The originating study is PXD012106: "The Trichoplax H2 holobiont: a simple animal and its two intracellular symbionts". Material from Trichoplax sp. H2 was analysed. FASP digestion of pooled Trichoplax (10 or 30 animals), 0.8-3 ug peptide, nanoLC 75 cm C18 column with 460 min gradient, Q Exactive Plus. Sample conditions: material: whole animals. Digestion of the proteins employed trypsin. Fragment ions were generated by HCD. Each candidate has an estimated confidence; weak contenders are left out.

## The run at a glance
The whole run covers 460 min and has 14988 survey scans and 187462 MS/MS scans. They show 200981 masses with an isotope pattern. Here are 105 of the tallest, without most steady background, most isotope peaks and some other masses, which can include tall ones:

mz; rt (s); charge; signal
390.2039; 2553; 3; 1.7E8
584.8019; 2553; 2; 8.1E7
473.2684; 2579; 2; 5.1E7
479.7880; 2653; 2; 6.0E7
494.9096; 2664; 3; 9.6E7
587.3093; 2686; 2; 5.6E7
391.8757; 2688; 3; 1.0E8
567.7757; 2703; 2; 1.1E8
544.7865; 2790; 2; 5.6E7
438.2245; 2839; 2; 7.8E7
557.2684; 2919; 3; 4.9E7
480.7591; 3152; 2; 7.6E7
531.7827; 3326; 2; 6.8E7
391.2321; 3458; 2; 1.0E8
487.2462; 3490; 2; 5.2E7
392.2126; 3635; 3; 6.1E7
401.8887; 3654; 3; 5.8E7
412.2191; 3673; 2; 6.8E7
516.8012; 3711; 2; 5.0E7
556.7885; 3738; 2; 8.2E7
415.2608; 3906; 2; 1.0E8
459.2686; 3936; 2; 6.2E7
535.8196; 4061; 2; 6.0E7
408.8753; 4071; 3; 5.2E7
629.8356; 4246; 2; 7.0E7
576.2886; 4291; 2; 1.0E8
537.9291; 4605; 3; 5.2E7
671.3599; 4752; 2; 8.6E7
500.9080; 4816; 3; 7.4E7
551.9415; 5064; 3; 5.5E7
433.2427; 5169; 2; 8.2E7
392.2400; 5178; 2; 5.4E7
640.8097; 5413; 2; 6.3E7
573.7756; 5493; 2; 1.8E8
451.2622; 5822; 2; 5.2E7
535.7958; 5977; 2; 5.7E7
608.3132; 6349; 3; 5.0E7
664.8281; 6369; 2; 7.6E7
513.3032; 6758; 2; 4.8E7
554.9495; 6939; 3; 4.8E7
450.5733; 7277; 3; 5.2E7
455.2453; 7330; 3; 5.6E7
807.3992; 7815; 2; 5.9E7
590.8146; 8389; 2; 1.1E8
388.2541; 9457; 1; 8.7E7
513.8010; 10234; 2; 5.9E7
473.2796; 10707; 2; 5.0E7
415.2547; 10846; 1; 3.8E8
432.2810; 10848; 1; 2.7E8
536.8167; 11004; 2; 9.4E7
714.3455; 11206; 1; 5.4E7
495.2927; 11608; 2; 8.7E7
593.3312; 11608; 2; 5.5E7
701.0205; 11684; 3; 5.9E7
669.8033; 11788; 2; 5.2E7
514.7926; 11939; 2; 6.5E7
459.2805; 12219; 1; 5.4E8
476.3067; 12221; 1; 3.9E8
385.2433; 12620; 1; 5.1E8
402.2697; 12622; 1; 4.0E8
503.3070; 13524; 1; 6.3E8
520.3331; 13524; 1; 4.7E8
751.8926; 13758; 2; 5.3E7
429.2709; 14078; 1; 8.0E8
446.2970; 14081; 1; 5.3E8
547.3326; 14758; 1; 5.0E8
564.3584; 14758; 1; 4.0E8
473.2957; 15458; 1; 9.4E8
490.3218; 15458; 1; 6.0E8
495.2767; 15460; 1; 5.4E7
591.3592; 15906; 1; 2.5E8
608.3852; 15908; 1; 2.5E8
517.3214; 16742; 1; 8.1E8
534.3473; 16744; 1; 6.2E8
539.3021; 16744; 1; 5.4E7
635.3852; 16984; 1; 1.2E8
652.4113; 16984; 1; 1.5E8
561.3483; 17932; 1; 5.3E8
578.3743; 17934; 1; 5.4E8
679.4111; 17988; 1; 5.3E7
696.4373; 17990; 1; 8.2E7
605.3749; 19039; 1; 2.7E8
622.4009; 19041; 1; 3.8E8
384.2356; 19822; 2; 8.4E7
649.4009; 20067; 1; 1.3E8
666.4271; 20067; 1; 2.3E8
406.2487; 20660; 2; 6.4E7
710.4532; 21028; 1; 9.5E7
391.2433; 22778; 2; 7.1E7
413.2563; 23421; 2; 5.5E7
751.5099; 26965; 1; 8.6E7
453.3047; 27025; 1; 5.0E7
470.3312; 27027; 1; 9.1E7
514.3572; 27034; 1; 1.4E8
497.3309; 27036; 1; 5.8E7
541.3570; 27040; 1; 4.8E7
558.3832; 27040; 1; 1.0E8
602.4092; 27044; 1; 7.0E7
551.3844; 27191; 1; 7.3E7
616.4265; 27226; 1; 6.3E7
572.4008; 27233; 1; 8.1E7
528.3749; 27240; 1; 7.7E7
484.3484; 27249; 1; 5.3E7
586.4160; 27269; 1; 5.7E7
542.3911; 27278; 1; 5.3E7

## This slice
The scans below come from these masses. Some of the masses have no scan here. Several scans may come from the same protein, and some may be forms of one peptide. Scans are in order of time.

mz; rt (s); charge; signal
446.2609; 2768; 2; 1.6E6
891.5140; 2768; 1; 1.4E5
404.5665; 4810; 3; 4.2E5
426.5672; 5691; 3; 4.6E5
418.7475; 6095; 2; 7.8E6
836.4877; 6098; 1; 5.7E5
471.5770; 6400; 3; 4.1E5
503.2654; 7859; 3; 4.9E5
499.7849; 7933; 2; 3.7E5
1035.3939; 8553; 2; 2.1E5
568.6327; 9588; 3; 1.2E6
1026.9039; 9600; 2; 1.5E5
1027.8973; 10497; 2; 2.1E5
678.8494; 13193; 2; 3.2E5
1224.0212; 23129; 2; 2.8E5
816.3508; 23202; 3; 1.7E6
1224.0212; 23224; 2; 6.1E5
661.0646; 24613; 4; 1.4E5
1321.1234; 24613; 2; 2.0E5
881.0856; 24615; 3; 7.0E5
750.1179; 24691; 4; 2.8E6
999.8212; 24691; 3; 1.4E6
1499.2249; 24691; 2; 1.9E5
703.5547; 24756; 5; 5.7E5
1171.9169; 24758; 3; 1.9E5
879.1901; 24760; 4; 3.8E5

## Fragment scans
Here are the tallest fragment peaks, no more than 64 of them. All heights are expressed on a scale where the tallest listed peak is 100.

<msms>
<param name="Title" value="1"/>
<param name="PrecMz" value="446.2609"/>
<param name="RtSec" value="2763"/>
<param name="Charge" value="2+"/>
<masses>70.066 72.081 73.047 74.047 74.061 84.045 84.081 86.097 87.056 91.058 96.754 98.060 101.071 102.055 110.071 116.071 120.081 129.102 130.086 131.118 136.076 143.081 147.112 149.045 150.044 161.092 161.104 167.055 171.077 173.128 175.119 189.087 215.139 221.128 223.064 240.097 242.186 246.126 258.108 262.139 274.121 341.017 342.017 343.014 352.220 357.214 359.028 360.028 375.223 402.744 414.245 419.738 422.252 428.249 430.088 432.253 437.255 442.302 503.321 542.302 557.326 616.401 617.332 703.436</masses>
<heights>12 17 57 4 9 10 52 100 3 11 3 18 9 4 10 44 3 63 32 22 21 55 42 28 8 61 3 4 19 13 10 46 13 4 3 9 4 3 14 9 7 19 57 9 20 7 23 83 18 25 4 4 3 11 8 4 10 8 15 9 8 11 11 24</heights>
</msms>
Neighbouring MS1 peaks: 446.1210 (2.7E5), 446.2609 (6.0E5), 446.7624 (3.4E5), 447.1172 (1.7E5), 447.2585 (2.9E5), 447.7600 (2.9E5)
Fragment assignments:
y1 +K 147.112
y2 +D 262.139
y3 +L 375.223
y4 +K 503.321
y5 +I 616.401
y6 +S 703.436
y6 2+ 352.220
y7 2+ +T 402.744
b2 +ST 189.087
y1-H2O 129.102
y1-NH3 130.086
y3-H2O 357.214
b2-H2O 171.077
b3-H2O 258.108
a2 161.092
parent-H2O 2+ 437.255
int SIKL 442.302
Imm-T 74.061
Imm-K-NH3 84.081
Imm-L/I 86.097
Best match: STSIKLDK - 0.99

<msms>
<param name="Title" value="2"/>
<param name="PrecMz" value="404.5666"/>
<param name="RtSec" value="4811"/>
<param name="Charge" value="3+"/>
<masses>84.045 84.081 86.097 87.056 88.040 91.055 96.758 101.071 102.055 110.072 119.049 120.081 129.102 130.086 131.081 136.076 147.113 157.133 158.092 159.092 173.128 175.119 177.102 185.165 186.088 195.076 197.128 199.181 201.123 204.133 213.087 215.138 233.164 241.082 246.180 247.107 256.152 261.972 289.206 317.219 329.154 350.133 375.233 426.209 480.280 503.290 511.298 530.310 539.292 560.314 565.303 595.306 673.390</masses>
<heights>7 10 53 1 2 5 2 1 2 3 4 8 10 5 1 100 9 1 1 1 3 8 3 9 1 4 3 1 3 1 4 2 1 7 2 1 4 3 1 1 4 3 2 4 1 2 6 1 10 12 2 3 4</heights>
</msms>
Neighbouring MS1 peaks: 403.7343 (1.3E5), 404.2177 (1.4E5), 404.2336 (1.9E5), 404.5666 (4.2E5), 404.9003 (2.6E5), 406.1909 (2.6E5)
Fragment assignments:
y1 +R 175.119
y3 +SI 375.233
y4 +Q 503.290
y5 +G 560.314
y6 +I 673.390
b3 +GRD 329.154
b4 +P 426.209
b5 +I 539.292
y1-NH3 158.092
a5 511.298
Imm-Q-NH3 84.045
Imm-L/I 86.097
Imm-D 88.040
Imm-Q 101.071
Best match: GRDPIIGQSIR - 0.99

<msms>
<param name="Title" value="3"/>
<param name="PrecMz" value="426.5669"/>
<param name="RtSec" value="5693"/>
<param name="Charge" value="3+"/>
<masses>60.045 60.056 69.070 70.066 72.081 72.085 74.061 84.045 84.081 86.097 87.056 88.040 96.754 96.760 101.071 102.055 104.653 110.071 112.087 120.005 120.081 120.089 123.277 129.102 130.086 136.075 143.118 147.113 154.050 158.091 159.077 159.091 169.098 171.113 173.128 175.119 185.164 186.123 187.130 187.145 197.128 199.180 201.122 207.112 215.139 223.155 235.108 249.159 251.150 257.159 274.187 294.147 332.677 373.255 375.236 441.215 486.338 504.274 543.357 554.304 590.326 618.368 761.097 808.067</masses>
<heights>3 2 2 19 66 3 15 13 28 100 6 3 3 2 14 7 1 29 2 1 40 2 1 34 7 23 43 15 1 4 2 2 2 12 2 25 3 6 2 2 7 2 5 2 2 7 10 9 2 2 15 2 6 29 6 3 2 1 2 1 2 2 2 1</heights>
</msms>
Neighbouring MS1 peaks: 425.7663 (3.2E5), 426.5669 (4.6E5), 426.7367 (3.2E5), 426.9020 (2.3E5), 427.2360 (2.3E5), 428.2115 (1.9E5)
Fragment assignments:
y1 +R 175.119
y2 +V 274.187
y3 +V 373.255
y3 2+ 187.130
y4 +L 486.338
y5 +G 543.357
b2 +GK 186.123
y1-NH3 158.091
y2-NH3 257.159
b2-NH3 169.098
int GL-CO 143.118
int TG 159.077
int GL 171.113
Imm-V 72.081
Imm-T 74.061
Imm-E-H2O 84.045
Imm-K-NH3 84.081
Imm-L/I 86.097
Imm-D 88.040
Imm-E 102.055
Imm-R-NH3 112.087
Imm-F 120.081
Best match: GKFEGDTGLVVR - 0.80; alternatively anything else - 0.20

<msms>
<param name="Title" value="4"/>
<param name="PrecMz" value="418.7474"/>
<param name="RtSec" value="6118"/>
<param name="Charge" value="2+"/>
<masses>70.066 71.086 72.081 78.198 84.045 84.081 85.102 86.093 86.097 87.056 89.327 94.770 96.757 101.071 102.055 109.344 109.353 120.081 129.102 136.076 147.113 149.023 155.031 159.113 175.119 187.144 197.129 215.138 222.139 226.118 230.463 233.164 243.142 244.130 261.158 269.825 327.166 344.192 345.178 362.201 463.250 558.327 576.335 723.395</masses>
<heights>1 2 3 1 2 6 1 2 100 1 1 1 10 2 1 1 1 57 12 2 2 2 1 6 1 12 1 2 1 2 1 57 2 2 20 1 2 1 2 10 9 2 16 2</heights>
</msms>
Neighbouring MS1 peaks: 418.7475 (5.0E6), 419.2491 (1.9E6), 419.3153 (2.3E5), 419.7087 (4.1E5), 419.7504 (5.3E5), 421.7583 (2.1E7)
Fragment assignments:
y1 +K 147.113
y3 +TN 362.201
y4 +T 463.250
y6 +FL 723.395
b2 +LF 261.158
b5 +LTT 576.335
y1-H2O 129.102
y2-H2O 243.142
y2-NH3 244.130
y3-H2O 344.192
y3-NH3 345.178
b5-H2O 558.327
a2 233.164
int LT-CO 187.144
int LT-H2O 197.129
int LT 215.138
Imm-K-NH3 84.081
Imm-L/I 86.097
Imm-N 87.056
Imm-F 120.081
Best match: LFLTTNK - 0.95

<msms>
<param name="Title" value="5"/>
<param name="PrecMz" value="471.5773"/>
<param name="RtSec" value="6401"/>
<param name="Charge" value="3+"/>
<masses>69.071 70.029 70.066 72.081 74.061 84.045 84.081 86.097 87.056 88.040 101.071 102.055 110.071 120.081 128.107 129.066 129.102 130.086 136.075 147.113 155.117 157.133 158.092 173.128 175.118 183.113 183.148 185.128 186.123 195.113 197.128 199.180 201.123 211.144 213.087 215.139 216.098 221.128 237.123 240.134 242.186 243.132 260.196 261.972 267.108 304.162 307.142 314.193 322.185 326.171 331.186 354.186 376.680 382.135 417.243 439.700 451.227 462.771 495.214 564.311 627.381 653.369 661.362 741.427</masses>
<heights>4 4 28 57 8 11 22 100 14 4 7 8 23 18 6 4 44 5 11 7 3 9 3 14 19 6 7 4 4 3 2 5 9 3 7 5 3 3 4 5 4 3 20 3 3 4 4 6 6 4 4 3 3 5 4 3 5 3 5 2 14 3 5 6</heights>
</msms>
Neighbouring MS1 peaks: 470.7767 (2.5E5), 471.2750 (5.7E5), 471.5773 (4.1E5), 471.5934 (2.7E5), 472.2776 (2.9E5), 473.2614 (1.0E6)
Fragment assignments:
y1 +R 175.118
y2 +F 322.185
y3 +E 451.227
y4 +L 564.311
y5 +P 661.362
y5 2+ 331.186
b2 +HE 267.108
b3 +D 382.135
b4 +L 495.214
b6 2+ +KE 376.680
y1-NH3 158.092
Imm-P 70.066
Imm-E-H2O 84.045
Imm-K-NH3 84.081
Imm-L/I 86.097
Imm-D 88.040
Imm-E 102.055
Imm-H 110.071
Imm-F 120.081
Best match: HEDLKEPLEFR - 0.99

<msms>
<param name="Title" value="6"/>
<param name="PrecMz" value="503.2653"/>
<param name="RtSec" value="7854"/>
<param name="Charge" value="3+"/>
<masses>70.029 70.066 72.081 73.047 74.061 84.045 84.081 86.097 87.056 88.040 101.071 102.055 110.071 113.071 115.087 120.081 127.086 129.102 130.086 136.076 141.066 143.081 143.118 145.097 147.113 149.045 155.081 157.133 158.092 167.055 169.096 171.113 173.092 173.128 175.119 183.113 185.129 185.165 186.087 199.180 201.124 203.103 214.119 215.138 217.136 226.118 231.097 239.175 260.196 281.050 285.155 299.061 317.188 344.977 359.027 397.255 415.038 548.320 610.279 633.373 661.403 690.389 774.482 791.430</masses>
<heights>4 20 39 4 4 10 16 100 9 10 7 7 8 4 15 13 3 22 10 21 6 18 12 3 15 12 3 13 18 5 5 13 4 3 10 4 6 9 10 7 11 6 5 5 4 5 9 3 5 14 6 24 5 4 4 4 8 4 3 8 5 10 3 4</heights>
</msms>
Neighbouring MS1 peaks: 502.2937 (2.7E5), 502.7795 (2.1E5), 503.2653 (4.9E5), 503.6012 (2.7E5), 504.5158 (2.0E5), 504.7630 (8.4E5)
Fragment assignments:
y1 +K 147.113
y1 2+ 74.061
y2 +I 260.196
y3 +H 397.255
b2 +NA 186.087
b3 +V 285.155
y1-H2O 129.102
y1-NH3 130.086
a1 87.056
a2 158.092
Imm-V 72.081
Imm-K-NH3 84.081
Imm-L/I 86.097
Imm-D 88.040
Imm-H 110.071
Best match: NAVALDGDGNALHIK - 0.90

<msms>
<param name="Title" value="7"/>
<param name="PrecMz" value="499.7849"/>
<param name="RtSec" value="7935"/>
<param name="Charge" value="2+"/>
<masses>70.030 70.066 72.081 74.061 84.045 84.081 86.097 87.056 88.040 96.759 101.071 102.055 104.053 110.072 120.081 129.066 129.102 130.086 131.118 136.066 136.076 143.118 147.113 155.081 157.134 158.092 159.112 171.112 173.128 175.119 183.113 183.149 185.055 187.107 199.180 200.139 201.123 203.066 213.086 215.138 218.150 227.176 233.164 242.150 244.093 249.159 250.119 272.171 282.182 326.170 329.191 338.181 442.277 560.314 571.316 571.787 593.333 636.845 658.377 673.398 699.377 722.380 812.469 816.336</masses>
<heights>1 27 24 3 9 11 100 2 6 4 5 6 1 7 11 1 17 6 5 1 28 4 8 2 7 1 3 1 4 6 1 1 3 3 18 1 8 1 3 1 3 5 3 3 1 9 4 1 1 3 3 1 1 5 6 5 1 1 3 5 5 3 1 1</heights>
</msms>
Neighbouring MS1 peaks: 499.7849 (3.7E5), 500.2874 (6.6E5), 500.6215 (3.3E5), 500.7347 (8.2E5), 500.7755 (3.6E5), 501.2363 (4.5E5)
Relative to scan 2, the neutral mass is about 213.12 Da lighter. The peaks in common include scan 2's y1, y5 and y6. Moved by the same mass: scan 2's b4 to 213.086 (b2 here), b5 to 326.170 (b3 here).
Fragment assignments:
y1 +R 175.119
y5 560.314
y6 +I 673.398
y8 2+ +PI 442.277
b2 +DP 213.086
b3 +I 326.170
y1-NH3 158.092
a1 88.040
Imm-P 70.066
Imm-Q-NH3 84.045
Imm-L/I 86.097
Imm-Q 101.071
Best match: DPIIGQSIR - 0.60; alternatively anything else - 0.40

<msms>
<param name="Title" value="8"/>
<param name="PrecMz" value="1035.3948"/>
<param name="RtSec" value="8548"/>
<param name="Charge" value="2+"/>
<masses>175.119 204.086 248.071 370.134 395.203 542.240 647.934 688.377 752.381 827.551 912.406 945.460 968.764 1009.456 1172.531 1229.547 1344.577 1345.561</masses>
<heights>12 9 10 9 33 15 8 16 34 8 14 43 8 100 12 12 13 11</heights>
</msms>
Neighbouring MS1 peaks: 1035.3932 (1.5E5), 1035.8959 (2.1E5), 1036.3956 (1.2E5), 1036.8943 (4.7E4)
Fragment assignments:
y1 +R 175.119
y3 +GY 395.203
y4 +M[Oxidation] 542.240
y6 +PI 752.381
y7 +C[Carbamidomethyl] 912.406
y8 +P 1009.456
y9 +Y 1172.531
y10 +G 1229.547
y11 +N[Deamidated] 1344.577
y6-CH4SO 688.377
y8-CH4SO 945.460
int SC[Carbamidomethyl] 248.071
Best match: SGSC[Carbamidomethyl]SSC[Carbamidomethyl]N[Deamidated]GYPC[Carbamidomethyl]PIM[Oxidation]GYR - 0.90

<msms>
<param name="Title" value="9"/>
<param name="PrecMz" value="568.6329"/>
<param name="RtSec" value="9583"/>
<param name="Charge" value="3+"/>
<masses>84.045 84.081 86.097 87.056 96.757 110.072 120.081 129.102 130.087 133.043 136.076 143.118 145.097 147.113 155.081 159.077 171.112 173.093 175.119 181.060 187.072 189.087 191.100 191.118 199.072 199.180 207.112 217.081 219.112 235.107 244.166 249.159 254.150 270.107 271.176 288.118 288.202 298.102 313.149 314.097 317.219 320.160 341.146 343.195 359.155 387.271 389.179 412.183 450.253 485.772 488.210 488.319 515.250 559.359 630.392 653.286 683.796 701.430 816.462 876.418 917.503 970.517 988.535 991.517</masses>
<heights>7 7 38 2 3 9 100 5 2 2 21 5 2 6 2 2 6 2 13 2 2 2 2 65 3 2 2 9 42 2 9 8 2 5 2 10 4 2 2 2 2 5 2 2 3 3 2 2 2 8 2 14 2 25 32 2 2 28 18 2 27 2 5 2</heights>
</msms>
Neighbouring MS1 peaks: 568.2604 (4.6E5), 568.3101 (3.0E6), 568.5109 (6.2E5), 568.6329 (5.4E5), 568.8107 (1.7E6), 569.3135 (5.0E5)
Fragment assignments:
y1 +R 175.119
y2 +L 288.202
y3 +V 387.271
y8 991.517
y2-NH3 271.176
Imm-E-H2O 84.045
Imm-K-NH3 84.081
Imm-L/I 86.097
Best match: QQM[Oxidation]VPIKEMTDVLR - 0.15; alternatively QQMVPIKEM[Oxidation]TDVLR - 0.10; alternatively IGSNDKTRFTSNVHK - 0.05; alternatively anything else - 0.70
Probable second peptide in the scan: FATDAAATVLR (2+, m/z 568.31): b2 219.112, b3 320.160, y4 488.319, y5 559.359, y6 630.392, y7 701.430, y9 917.503, y10 988.535

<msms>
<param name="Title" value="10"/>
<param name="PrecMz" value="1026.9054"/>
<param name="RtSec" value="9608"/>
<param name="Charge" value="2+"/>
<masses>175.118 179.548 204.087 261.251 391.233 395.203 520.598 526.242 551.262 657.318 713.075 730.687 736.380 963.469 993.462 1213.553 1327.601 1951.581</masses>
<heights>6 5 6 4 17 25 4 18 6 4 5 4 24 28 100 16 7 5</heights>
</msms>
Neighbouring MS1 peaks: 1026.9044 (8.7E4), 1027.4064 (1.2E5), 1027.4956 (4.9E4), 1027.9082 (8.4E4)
Compared with scan 8, this peptide measures about 16.98 Da lighter. Recurring here: scan 8's y1 and y3. Moved by the same mass: scan 8's y11 to 1327.601.
Fragment assignments:
y1 +R 175.118
y3 +GY 395.203
y4 +M 526.242
y6 +PI 736.380
y8 +PC[Carbamidomethyl] 993.462
y10 +GY 1213.553
y11 +N 1327.601
Best match: SGSC[Carbamidomethyl]SSC[Carbamidomethyl]NGYPC[Carbamidomethyl]PIMGYR - 0.90

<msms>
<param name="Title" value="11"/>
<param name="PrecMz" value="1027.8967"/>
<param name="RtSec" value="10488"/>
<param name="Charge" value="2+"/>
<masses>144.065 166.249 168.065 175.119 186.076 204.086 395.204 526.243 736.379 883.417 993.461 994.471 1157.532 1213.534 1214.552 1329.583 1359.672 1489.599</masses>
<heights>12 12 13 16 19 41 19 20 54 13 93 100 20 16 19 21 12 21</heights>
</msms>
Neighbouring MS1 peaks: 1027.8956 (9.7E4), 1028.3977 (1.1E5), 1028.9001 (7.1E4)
Fragment assignments:
y1 +R 175.119
y3 +GY 395.204
y4 +M 526.243
y6 +PI 736.379
y8 +PC[Carbamidomethyl] 993.461
y8 iso1 994.471
Best match: SGSC[Carbamidomethyl]SSC[Carbamidomethyl]N[Deamidated]GYPC[Carbamidomethyl]PIMGYR picked at isotope +1 - 0.90

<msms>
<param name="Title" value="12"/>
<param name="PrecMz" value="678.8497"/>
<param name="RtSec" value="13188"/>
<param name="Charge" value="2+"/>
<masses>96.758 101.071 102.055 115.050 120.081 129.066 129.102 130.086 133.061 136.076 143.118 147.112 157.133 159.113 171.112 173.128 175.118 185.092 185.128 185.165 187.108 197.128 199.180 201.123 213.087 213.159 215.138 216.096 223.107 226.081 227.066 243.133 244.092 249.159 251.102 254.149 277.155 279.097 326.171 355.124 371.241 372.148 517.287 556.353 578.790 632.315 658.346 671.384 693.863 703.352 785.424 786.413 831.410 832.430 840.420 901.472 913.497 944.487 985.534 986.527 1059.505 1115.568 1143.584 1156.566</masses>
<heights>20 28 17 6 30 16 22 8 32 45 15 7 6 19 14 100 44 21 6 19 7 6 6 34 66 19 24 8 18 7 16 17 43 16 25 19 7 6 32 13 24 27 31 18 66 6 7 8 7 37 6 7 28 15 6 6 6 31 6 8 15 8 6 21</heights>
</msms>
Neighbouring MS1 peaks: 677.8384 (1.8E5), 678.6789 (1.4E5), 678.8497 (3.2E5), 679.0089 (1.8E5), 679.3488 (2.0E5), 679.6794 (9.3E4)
Fragment assignments:
y1 +R 175.118
y4 +GWV 517.287
y5 +D 632.315
y6 +A 703.352
y7 +Q 831.410
y8 +L 944.487
y10 +PD 1156.566
y10 2+ 578.790
b2 +SI 201.123
a2 173.128
int ADG 244.092
int IPD 326.171
int QADG 372.148
Imm-Q 101.071
Best match: SIPDLQADGWVR - 0.99

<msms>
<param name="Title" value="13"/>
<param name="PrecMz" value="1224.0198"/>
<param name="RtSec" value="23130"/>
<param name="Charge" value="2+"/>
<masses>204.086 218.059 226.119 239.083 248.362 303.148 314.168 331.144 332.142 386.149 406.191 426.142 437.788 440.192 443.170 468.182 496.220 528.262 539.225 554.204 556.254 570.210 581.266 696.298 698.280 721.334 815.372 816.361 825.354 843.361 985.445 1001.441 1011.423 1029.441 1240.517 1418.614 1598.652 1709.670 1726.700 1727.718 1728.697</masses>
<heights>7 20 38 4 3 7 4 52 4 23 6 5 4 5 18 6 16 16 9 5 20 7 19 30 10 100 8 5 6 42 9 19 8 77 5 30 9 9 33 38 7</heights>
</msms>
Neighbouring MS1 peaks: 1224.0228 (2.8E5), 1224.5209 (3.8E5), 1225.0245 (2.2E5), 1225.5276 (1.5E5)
Fragment assignments:
y4 496.220
y6 +PQ 721.334
y13 1418.614
b5 468.182
b6 +L 581.266
b7 +D 696.298
b8 +F 843.361
b9 +W 1029.441
b11 +PN 1240.517
b15 1598.652
b16 +Q 1726.700
b8-H2O 825.354
b9-H2O 1011.423
b16-NH3 1709.670
a9 1001.441
int C[Carbamidomethyl]G 218.059
int QP 226.119
int C[Carbamidomethyl]GL 331.144
int PQC[Carbamidomethyl] 386.149
int PQC[Carbamidomethyl]G 443.170
int PQC[Carbamidomethyl]GL 556.254
int PNGGED 570.210
Best match: DASGHLDFWPNGGEDQPQC[Carbamidomethyl]GLF - 0.90

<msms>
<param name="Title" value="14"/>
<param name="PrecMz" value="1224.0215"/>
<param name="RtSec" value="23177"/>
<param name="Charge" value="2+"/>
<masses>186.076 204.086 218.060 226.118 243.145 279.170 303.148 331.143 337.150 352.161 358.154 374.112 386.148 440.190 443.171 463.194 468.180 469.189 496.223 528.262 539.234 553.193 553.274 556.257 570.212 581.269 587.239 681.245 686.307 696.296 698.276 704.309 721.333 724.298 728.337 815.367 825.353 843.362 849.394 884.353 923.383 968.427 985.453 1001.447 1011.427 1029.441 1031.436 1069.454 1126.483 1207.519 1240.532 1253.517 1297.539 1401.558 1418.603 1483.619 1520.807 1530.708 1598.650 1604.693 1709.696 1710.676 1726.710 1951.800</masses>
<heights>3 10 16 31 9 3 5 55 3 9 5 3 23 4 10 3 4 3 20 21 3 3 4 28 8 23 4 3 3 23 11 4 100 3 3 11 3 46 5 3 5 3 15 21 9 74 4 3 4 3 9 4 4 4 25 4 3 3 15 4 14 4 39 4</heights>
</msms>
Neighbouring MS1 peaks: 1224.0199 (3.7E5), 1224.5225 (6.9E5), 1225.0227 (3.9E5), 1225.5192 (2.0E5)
The same precursor as scan 13. The peaks in common include that scan's b8, b9, b11, b15, b16, y4, y6 and y13.
Fragment assignments:
y2 +LF 279.170
y4 +C[Carbamidomethyl]G 496.223
y6 +PQ 721.333
y7 +Q 849.394
y11 1207.519
y13 +PN 1418.603
y14 +W 1604.693
b5 468.180
b6 +L 581.269
b7 +D 696.296
b8 +F 843.362
b9 +W 1029.441
b10 +P 1126.483
b11 +N 1240.532
b12 +G 1297.539
b14 +GE 1483.619
b15 +D 1598.650
b16 +Q 1726.710
b18 +PQ 1951.800
y6-NH3 704.309
y13-NH3 1401.558
b8-H2O 825.353
b9-H2O 1011.427
b16-NH3 1709.696
a5 440.190
a6 553.274
a8 815.367
a9 1001.447
int C[Carbamidomethyl]G 218.060
int QP 226.118
int C[Carbamidomethyl]GL 331.143
int PQC[Carbamidomethyl] 386.148
int PQC[Carbamidomethyl]G 443.171
int PQC[Carbamidomethyl]GL 556.257
int PNGGED 570.212
Best match: DASGHLDFWPNGGEDQPQC[Carbamidomethyl]GLF - 0.99

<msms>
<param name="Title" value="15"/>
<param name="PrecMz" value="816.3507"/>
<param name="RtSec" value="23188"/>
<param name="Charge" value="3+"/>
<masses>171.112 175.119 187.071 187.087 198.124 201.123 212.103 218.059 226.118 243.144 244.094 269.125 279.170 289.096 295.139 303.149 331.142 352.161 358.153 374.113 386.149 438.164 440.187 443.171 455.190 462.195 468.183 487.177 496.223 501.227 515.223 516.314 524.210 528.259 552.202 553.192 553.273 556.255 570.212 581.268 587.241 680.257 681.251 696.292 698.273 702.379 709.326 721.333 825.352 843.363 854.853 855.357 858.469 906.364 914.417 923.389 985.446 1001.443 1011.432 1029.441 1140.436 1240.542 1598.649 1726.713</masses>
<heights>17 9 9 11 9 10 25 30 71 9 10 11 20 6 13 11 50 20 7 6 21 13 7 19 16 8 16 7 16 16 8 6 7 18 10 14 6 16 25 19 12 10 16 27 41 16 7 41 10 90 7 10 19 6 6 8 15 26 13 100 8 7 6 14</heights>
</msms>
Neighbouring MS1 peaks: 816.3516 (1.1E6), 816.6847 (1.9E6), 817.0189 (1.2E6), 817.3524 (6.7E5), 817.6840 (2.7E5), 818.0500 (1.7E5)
Same neutral mass as scan 14, in a different charge state and at about the same time. The peaks in common include scan 14's b8, b9, b11, b15, b16, y2, y4 and y6.
Fragment assignments:
y2 +LF 279.170
y4 +C[Carbamidomethyl]G 496.223
y6 +PQ 721.333
b2 +DA 187.071
b5 +SGH 468.183
b6 +L 581.268
b7 +D 696.292
b8 +F 843.363
b9 +W 1029.441
b9 2+ 515.223
b11 +PN 1240.542
b15 1598.649
b16 +Q 1726.713
b8-H2O 825.352
b9-H2O 1011.432
b16-H2O 2+ 854.853
a5 440.187
a6 553.273
a9 1001.443
int GGE 244.094
int PNG 269.125
int C[Carbamidomethyl]GL 331.142
int PQC[Carbamidomethyl] 386.149
int PQC[Carbamidomethyl]G 443.171
int PNGGE 455.190
int PQC[Carbamidomethyl]GL 556.255
int PNGGED 570.212
b16-H2O 2+ iso1 855.357
Best match: DASGHLDFWPNGGEDQPQC[Carbamidomethyl]GLF - 0.99

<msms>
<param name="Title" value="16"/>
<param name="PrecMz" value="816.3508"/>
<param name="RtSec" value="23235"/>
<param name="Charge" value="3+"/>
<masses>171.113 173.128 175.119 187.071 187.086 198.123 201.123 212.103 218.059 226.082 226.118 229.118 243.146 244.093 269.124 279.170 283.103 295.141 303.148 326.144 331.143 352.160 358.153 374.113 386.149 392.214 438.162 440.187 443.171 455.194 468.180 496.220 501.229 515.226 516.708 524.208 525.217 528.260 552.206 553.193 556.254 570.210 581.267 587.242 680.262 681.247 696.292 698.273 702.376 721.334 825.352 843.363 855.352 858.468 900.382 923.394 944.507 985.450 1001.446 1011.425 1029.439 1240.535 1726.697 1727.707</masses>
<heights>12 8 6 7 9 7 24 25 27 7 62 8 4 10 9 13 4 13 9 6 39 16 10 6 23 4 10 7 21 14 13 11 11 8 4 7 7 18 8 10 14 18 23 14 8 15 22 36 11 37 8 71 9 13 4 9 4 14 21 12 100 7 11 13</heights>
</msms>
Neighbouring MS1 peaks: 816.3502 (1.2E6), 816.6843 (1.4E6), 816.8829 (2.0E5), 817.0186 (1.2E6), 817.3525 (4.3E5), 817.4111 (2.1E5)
The same precursor as scan 15. Shared peaks include scan 15's b8, b9, b9 2+, b11, b16, y2, y4 and y6.
Fragment assignments:
y2 +LF 279.170
y4 +C[Carbamidomethyl]G 496.220
y6 +PQ 721.334
b2 +DA 187.071
b5 +SGH 468.180
b6 +L 581.267
b7 +D 696.292
b8 +F 843.363
b9 +W 1029.439
b9 2+ 515.226
b11 +PN 1240.535
b16 1726.697
b8-H2O 825.352
b9-H2O 1011.425
b16-NH3 2+ 855.352
a5 440.187
a9 1001.446
int GGE-H2O 226.082
int GGE 244.093
int PNG 269.124
int PNGG 326.144
int C[Carbamidomethyl]GL 331.143
int PQC[Carbamidomethyl] 386.149
int PQC[Carbamidomethyl]G 443.171
int PQC[Carbamidomethyl]GL 556.254
int PNGGED 570.210
b16 iso1 1727.707
Best match: DASGHLDFWPNGGEDQPQC[Carbamidomethyl]GLF - 0.90

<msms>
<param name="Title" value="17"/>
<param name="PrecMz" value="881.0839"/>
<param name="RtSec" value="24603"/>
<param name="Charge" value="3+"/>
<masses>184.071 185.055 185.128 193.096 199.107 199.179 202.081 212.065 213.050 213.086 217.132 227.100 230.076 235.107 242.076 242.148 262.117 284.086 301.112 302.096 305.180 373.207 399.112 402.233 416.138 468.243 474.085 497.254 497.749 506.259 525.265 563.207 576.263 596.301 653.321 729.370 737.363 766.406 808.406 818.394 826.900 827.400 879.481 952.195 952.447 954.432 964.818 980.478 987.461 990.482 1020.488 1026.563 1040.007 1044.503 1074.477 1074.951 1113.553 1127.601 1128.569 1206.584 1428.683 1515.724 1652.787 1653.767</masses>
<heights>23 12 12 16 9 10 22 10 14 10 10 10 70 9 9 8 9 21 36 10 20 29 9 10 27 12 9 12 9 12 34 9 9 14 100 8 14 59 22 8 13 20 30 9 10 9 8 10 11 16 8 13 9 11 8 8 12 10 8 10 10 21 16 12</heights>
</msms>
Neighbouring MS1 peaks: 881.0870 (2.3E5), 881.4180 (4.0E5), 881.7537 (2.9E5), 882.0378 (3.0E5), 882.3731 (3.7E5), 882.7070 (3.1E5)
Fragment assignments:
y3 +GTK 305.180
y4 +Y 468.243
y5 +G 525.265
y6 +A 596.301
y7 +G 653.321
y8 +L 766.406
y9 +L 879.481
y10 +F 1026.563
y11 +T 1127.601
y14 +DAD 1428.683
y15 +S 1515.724
y16 +H 1652.787
y16 2+ 826.900
y19 2+ +DVI 990.482
y20 2+ +V 1040.007
y21 2+ +F 1113.553
y23 2+ +AD 1206.584
b2 +ND 230.076
b3 +A 301.112
b4 +D 416.138
b5 +F 563.207
b2-H2O 212.065
b2-NH3 213.050
b3-NH3 284.086
b4-NH3 399.112
a2 202.081
int LGA 242.148
int DAD 302.096
y16 2+ iso1 827.400
Best match: NDADFVDVIHSDADTFLLGAGYGTK - 0.99

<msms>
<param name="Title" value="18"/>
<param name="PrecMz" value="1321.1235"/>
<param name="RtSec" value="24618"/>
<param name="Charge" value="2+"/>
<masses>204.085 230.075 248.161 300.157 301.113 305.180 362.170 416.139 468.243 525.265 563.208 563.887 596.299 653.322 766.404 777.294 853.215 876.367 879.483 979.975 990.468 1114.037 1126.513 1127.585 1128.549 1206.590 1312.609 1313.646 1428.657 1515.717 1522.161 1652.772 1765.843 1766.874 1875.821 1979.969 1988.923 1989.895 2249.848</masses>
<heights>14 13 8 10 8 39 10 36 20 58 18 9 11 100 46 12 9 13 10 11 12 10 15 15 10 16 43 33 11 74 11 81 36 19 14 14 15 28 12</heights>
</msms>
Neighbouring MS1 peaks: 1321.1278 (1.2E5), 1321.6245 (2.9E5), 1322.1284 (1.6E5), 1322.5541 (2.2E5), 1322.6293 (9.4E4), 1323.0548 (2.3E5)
The same neutral mass as scan 17, at another charge and at about the same time. Shared peaks include that scan's y7, y8, y9, y11, y15, y16, y19 2+ and y23 2+.
Fragment assignments:
y2 +TK 248.161
y3 +G 305.180
y4 +Y 468.243
y5 +G 525.265
y6 +A 596.299
y7 +G 653.322
y8 +L 766.404
y9 +L 879.483
y11 +TF 1127.585
y13 +AD 1313.646
y15 +SD 1515.717
y16 +H 1652.772
y17 +I 1765.843
y19 +DV 1979.969
y19 2+ 990.468
y23 2+ 1206.590
b2 +ND 230.075
b3 +A 301.113
b4 +D 416.139
b5 +F 563.208
b7 +VD 777.294
b8 +V 876.367
b10 +IH 1126.513
b17 1875.821
b18 +L 1988.923
parent-NH3 2+ 1312.609
int DFV 362.170
Best match: NDADFVDVIHSDADTFLLGAGYGTK - 0.99

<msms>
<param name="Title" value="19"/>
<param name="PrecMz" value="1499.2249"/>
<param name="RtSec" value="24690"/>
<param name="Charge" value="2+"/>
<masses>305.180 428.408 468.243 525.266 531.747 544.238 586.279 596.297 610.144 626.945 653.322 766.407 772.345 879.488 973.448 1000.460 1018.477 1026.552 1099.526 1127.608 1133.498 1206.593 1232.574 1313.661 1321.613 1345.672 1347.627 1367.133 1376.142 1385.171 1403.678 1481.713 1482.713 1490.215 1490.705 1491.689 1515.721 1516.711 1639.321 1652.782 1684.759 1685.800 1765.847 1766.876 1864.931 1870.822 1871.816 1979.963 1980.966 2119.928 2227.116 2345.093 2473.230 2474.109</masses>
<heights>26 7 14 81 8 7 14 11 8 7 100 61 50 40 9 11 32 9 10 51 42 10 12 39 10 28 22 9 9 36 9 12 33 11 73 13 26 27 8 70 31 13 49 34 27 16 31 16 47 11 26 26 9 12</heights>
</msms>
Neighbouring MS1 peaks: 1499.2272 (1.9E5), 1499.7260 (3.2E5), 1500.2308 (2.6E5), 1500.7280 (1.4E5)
Compared with scan 18, this peptide measures about 356.20 Da heavier. The peaks in common include scan 18's y9, y11, y13, y15, y16, y17, y19 and y23 2+. Shifted by that mass: scan 18's b2 to 586.279 (b5 here), b4 to 772.345 (b7 here), b7 to 1133.498 (b10 here), b8 to 1232.574 (b11 here), b10 to 1482.713 (b13 here).
Fragment assignments:
y3 +GTK 305.180
y4 +Y 468.243
y5 +G 525.266
y6 +A 596.297
y7 +G 653.322
y8 +L 766.407
y9 +L 879.488
y10 +F 1026.552
y11 +T 1127.608
y13 +AD 1313.661
y15 +SD 1515.721
y16 +H 1652.782
y17 +I 1765.847
y18 +V 1864.931
y19 +D 1979.963
y23 2+ 1206.593
y26 2+ +KND 1385.171
b5 586.279
b7 +AD 772.345
b9 +FV 1018.477
b10 +D 1133.498
b11 +V 1232.574
b12 +I 1345.672
b13 +H 1482.713
b15 +SD 1684.759
b17 +AD 1870.822
b21 2345.093
y26-H2O 2+ 1376.142
b9-H2O 1000.460
b26-NH3 2+ 1367.133
parent-H2O 2+ 1490.215
parent-NH3 2+ 1490.705
y15 iso1 1516.711
b17 iso1 1871.816
Best match: LDKNDADFVDVIHSDADTFLLGAGYGTK - 0.99

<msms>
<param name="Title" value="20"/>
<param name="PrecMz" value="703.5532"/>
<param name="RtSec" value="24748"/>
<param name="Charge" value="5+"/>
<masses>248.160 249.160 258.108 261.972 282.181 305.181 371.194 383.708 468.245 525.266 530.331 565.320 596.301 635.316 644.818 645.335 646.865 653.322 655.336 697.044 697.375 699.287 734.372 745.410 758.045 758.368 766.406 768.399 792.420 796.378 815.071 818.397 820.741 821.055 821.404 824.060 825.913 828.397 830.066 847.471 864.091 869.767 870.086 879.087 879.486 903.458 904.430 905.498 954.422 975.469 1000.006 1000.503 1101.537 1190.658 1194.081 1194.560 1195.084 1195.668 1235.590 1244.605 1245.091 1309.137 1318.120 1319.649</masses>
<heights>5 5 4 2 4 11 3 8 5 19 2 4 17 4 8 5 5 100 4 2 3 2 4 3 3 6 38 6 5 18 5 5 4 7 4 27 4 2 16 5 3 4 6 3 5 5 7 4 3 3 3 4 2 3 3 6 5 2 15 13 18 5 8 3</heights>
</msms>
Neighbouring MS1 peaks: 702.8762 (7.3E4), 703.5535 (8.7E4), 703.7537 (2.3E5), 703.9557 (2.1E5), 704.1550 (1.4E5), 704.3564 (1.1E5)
Compared with scan 19, the neutral mass is about 516.29 Da heavier. Recurring here: that scan's y3, y4, y5, y6, y7, y8 and y9.
Fragment assignments:
y2 +TK 248.160
y3 +G 305.181
y4 +Y 468.245
y5 +G 525.266
y6 +A 596.301
y7 +G 653.322
y8 +L 766.406
y8 2+ 383.708
y9 +L 879.486
y15 2+ 758.368
b7 745.410
b12 2+ 644.818
b18 2+ 1000.006
b20 3+ +SD 734.372
b21 3+ +A 758.045
b22 2+ +D 1194.081
b22 3+ 796.378
b23 2+ +T 1244.605
b23 3+ 830.066
b24 2+ +F 1318.120
b24 3+ 879.087
y7-H2O 635.316
y16-NH3 2+ 818.397
b3-H2O 258.108
b4-H2O 371.194
b23-H2O 2+ 1235.590
b24-H2O 2+ 1309.137
b18 2+ iso1 1000.503
Best match: STSIKLDKNDADFVDVIHSDADTFLLGAGYGTK - 0.90

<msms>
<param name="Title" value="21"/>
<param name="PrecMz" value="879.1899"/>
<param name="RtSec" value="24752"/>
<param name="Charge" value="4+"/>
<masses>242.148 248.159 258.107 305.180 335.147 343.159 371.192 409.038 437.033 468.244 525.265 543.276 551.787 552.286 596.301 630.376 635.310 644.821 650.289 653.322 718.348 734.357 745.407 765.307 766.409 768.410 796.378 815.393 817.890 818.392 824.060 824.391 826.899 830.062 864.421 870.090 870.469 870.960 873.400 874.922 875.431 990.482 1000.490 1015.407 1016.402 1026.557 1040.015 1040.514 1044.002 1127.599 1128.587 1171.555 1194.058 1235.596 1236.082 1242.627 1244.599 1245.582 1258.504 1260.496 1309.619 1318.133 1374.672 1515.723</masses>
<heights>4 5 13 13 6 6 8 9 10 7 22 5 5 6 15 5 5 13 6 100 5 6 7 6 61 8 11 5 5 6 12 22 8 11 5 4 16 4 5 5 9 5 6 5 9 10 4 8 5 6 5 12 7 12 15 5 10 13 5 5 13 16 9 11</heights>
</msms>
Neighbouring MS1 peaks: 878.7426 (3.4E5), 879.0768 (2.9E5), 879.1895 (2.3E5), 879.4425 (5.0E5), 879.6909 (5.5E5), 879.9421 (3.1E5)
The same neutral mass as scan 20, in a different charge state and at about the same time. The peaks in common include that scan's b24 2+, y2, y3, y4, y5, y6, y7 and y8.
Fragment assignments:
y2 +TK 248.159
y3 +G 305.180
y4 +Y 468.244
y5 +G 525.265
y6 +A 596.301
y7 +G 653.322
y8 +L 766.409
y10 +FL 1026.557
y11 +T 1127.599
y12 +D 1242.627
y15 +SDA 1515.723
y16 2+ +H 826.899
y19 2+ +DVI 990.482
y20 2+ +V 1040.015
b6 630.376
b7 +D 745.407
b10 2+ +KND 551.787
b12 2+ +AD 644.821
b13 2+ +F 718.348
b16 2+ +VDV 874.922
b20 3+ 734.357
b22 2+ +AD 1194.058
b22 3+ 796.378
b23 2+ +T 1244.599
b23 3+ 830.062
b24 2+ +F 1318.133
b25 2+ +L 1374.672
y7-H2O 635.310
y16-H2O 2+ 817.890
y16-NH3 2+ 818.392
b3-H2O 258.107
b4-H2O 371.192
b10-NH3 2+ 543.276
b23-H2O 2+ 1235.596
b23-NH3 2+ 1236.082
b24-NH3 2+ 1309.619
int LGA 242.148
b10 2+ iso1 552.286
b16 2+ iso1 875.431
y20 2+ iso1 1040.514
Best match: STSIKLDKNDADFVDVIHSDADTFLLGAGYGTK - 0.99

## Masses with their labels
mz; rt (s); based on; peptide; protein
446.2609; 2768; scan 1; STSIKLDK; Lipase domain-containing protein (B3S1S7)
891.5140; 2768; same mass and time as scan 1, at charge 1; STSIKLDK; Lipase domain-containing protein (B3S1S7)
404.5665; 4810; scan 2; GRDPIIGQSIR; Transcription elongation factor SPT5 (B3SBS3)
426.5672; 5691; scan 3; GKFEGDTGLVVR (uncertain); Transcription elongation factor SPT5 (B3SBS3), if the peptide is right
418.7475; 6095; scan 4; LFLTTNK; Lipase domain-containing protein (B3S1S7)
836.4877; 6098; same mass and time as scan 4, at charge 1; LFLTTNK; Lipase domain-containing protein (B3S1S7)
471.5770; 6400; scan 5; HEDLKEPLEFR; Transcription elongation factor SPT5 (B3SBS3)
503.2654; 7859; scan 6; NAVALDGDGNALHIK; Transcription elongation factor SPT5 (B3SBS3)
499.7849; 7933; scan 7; DPIIGQSIR (uncertain); Transcription elongation factor SPT5 (B3SBS3), if the peptide is right
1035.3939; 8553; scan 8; SGSC[Carbamidomethyl]SSC[Carbamidomethyl]N[Deamidated]GYPC[Carbamidomethyl]PIM[Oxidation]GYR; Lipase domain-containing protein (B3S1S7)
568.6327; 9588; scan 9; QQM[Oxidation]VPIKEMTDVLR (only a guess); Transcription elongation factor SPT5 (B3SBS3), if the peptide is right
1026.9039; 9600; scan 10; SGSC[Carbamidomethyl]SSC[Carbamidomethyl]NGYPC[Carbamidomethyl]PIMGYR; Lipase domain-containing protein (B3S1S7)
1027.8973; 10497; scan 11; SGSC[Carbamidomethyl]SSC[Carbamidomethyl]N[Deamidated]GYPC[Carbamidomethyl]PIMGYR picked at isotope +1; Lipase domain-containing protein (B3S1S7)
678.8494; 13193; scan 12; SIPDLQADGWVR; Transcription elongation factor SPT5 (B3SBS3)
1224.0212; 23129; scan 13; DASGHLDFWPNGGEDQPQC[Carbamidomethyl]GLF; Lipase domain-containing protein (B3S1S7)
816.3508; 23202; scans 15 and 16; DASGHLDFWPNGGEDQPQC[Carbamidomethyl]GLF; Lipase domain-containing protein (B3S1S7)
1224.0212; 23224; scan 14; DASGHLDFWPNGGEDQPQC[Carbamidomethyl]GLF; Lipase domain-containing protein (B3S1S7)
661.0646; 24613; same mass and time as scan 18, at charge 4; NDADFVDVIHSDADTFLLGAGYGTK; Lipase domain-containing protein (B3S1S7)
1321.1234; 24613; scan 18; NDADFVDVIHSDADTFLLGAGYGTK; Lipase domain-containing protein (B3S1S7)
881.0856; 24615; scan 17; NDADFVDVIHSDADTFLLGAGYGTK; Lipase domain-containing protein (B3S1S7)
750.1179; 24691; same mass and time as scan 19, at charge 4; LDKNDADFVDVIHSDADTFLLGAGYGTK; Lipase domain-containing protein (B3S1S7)
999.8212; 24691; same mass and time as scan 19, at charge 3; LDKNDADFVDVIHSDADTFLLGAGYGTK; Lipase domain-containing protein (B3S1S7)
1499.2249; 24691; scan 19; LDKNDADFVDVIHSDADTFLLGAGYGTK; Lipase domain-containing protein (B3S1S7)
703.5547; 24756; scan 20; STSIKLDKNDADFVDVIHSDADTFLLGAGYGTK; Lipase domain-containing protein (B3S1S7)
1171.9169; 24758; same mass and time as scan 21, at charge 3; STSIKLDKNDADFVDVIHSDADTFLLGAGYGTK; Lipase domain-containing protein (B3S1S7)
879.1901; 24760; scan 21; STSIKLDKNDADFVDVIHSDADTFLLGAGYGTK; Lipase domain-containing protein (B3S1S7)

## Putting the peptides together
- Scans 1, 4, 8, 10, 11, 13, 14, 15, 16, 17, 18, 19, 20 and 21: 7 peptides of Lipase domain-containing protein (TRIADDRAFT_57870, B3S1S7, Trichoplax adhaerens). These scans cover residues 177-231, 281-298 and 312-318 of its 352 residues.
- Scans 2, 5, 6 and 12: 4 peptides of Transcription elongation factor SPT5 (TRIADDRAFT_32870, B3SBS3, Trichoplax adhaerens). These scans cover residues 96-107, 279-289, 410-424 and 519-529 of its 678 residues. Scans 3, 7 and 9 may belong here too.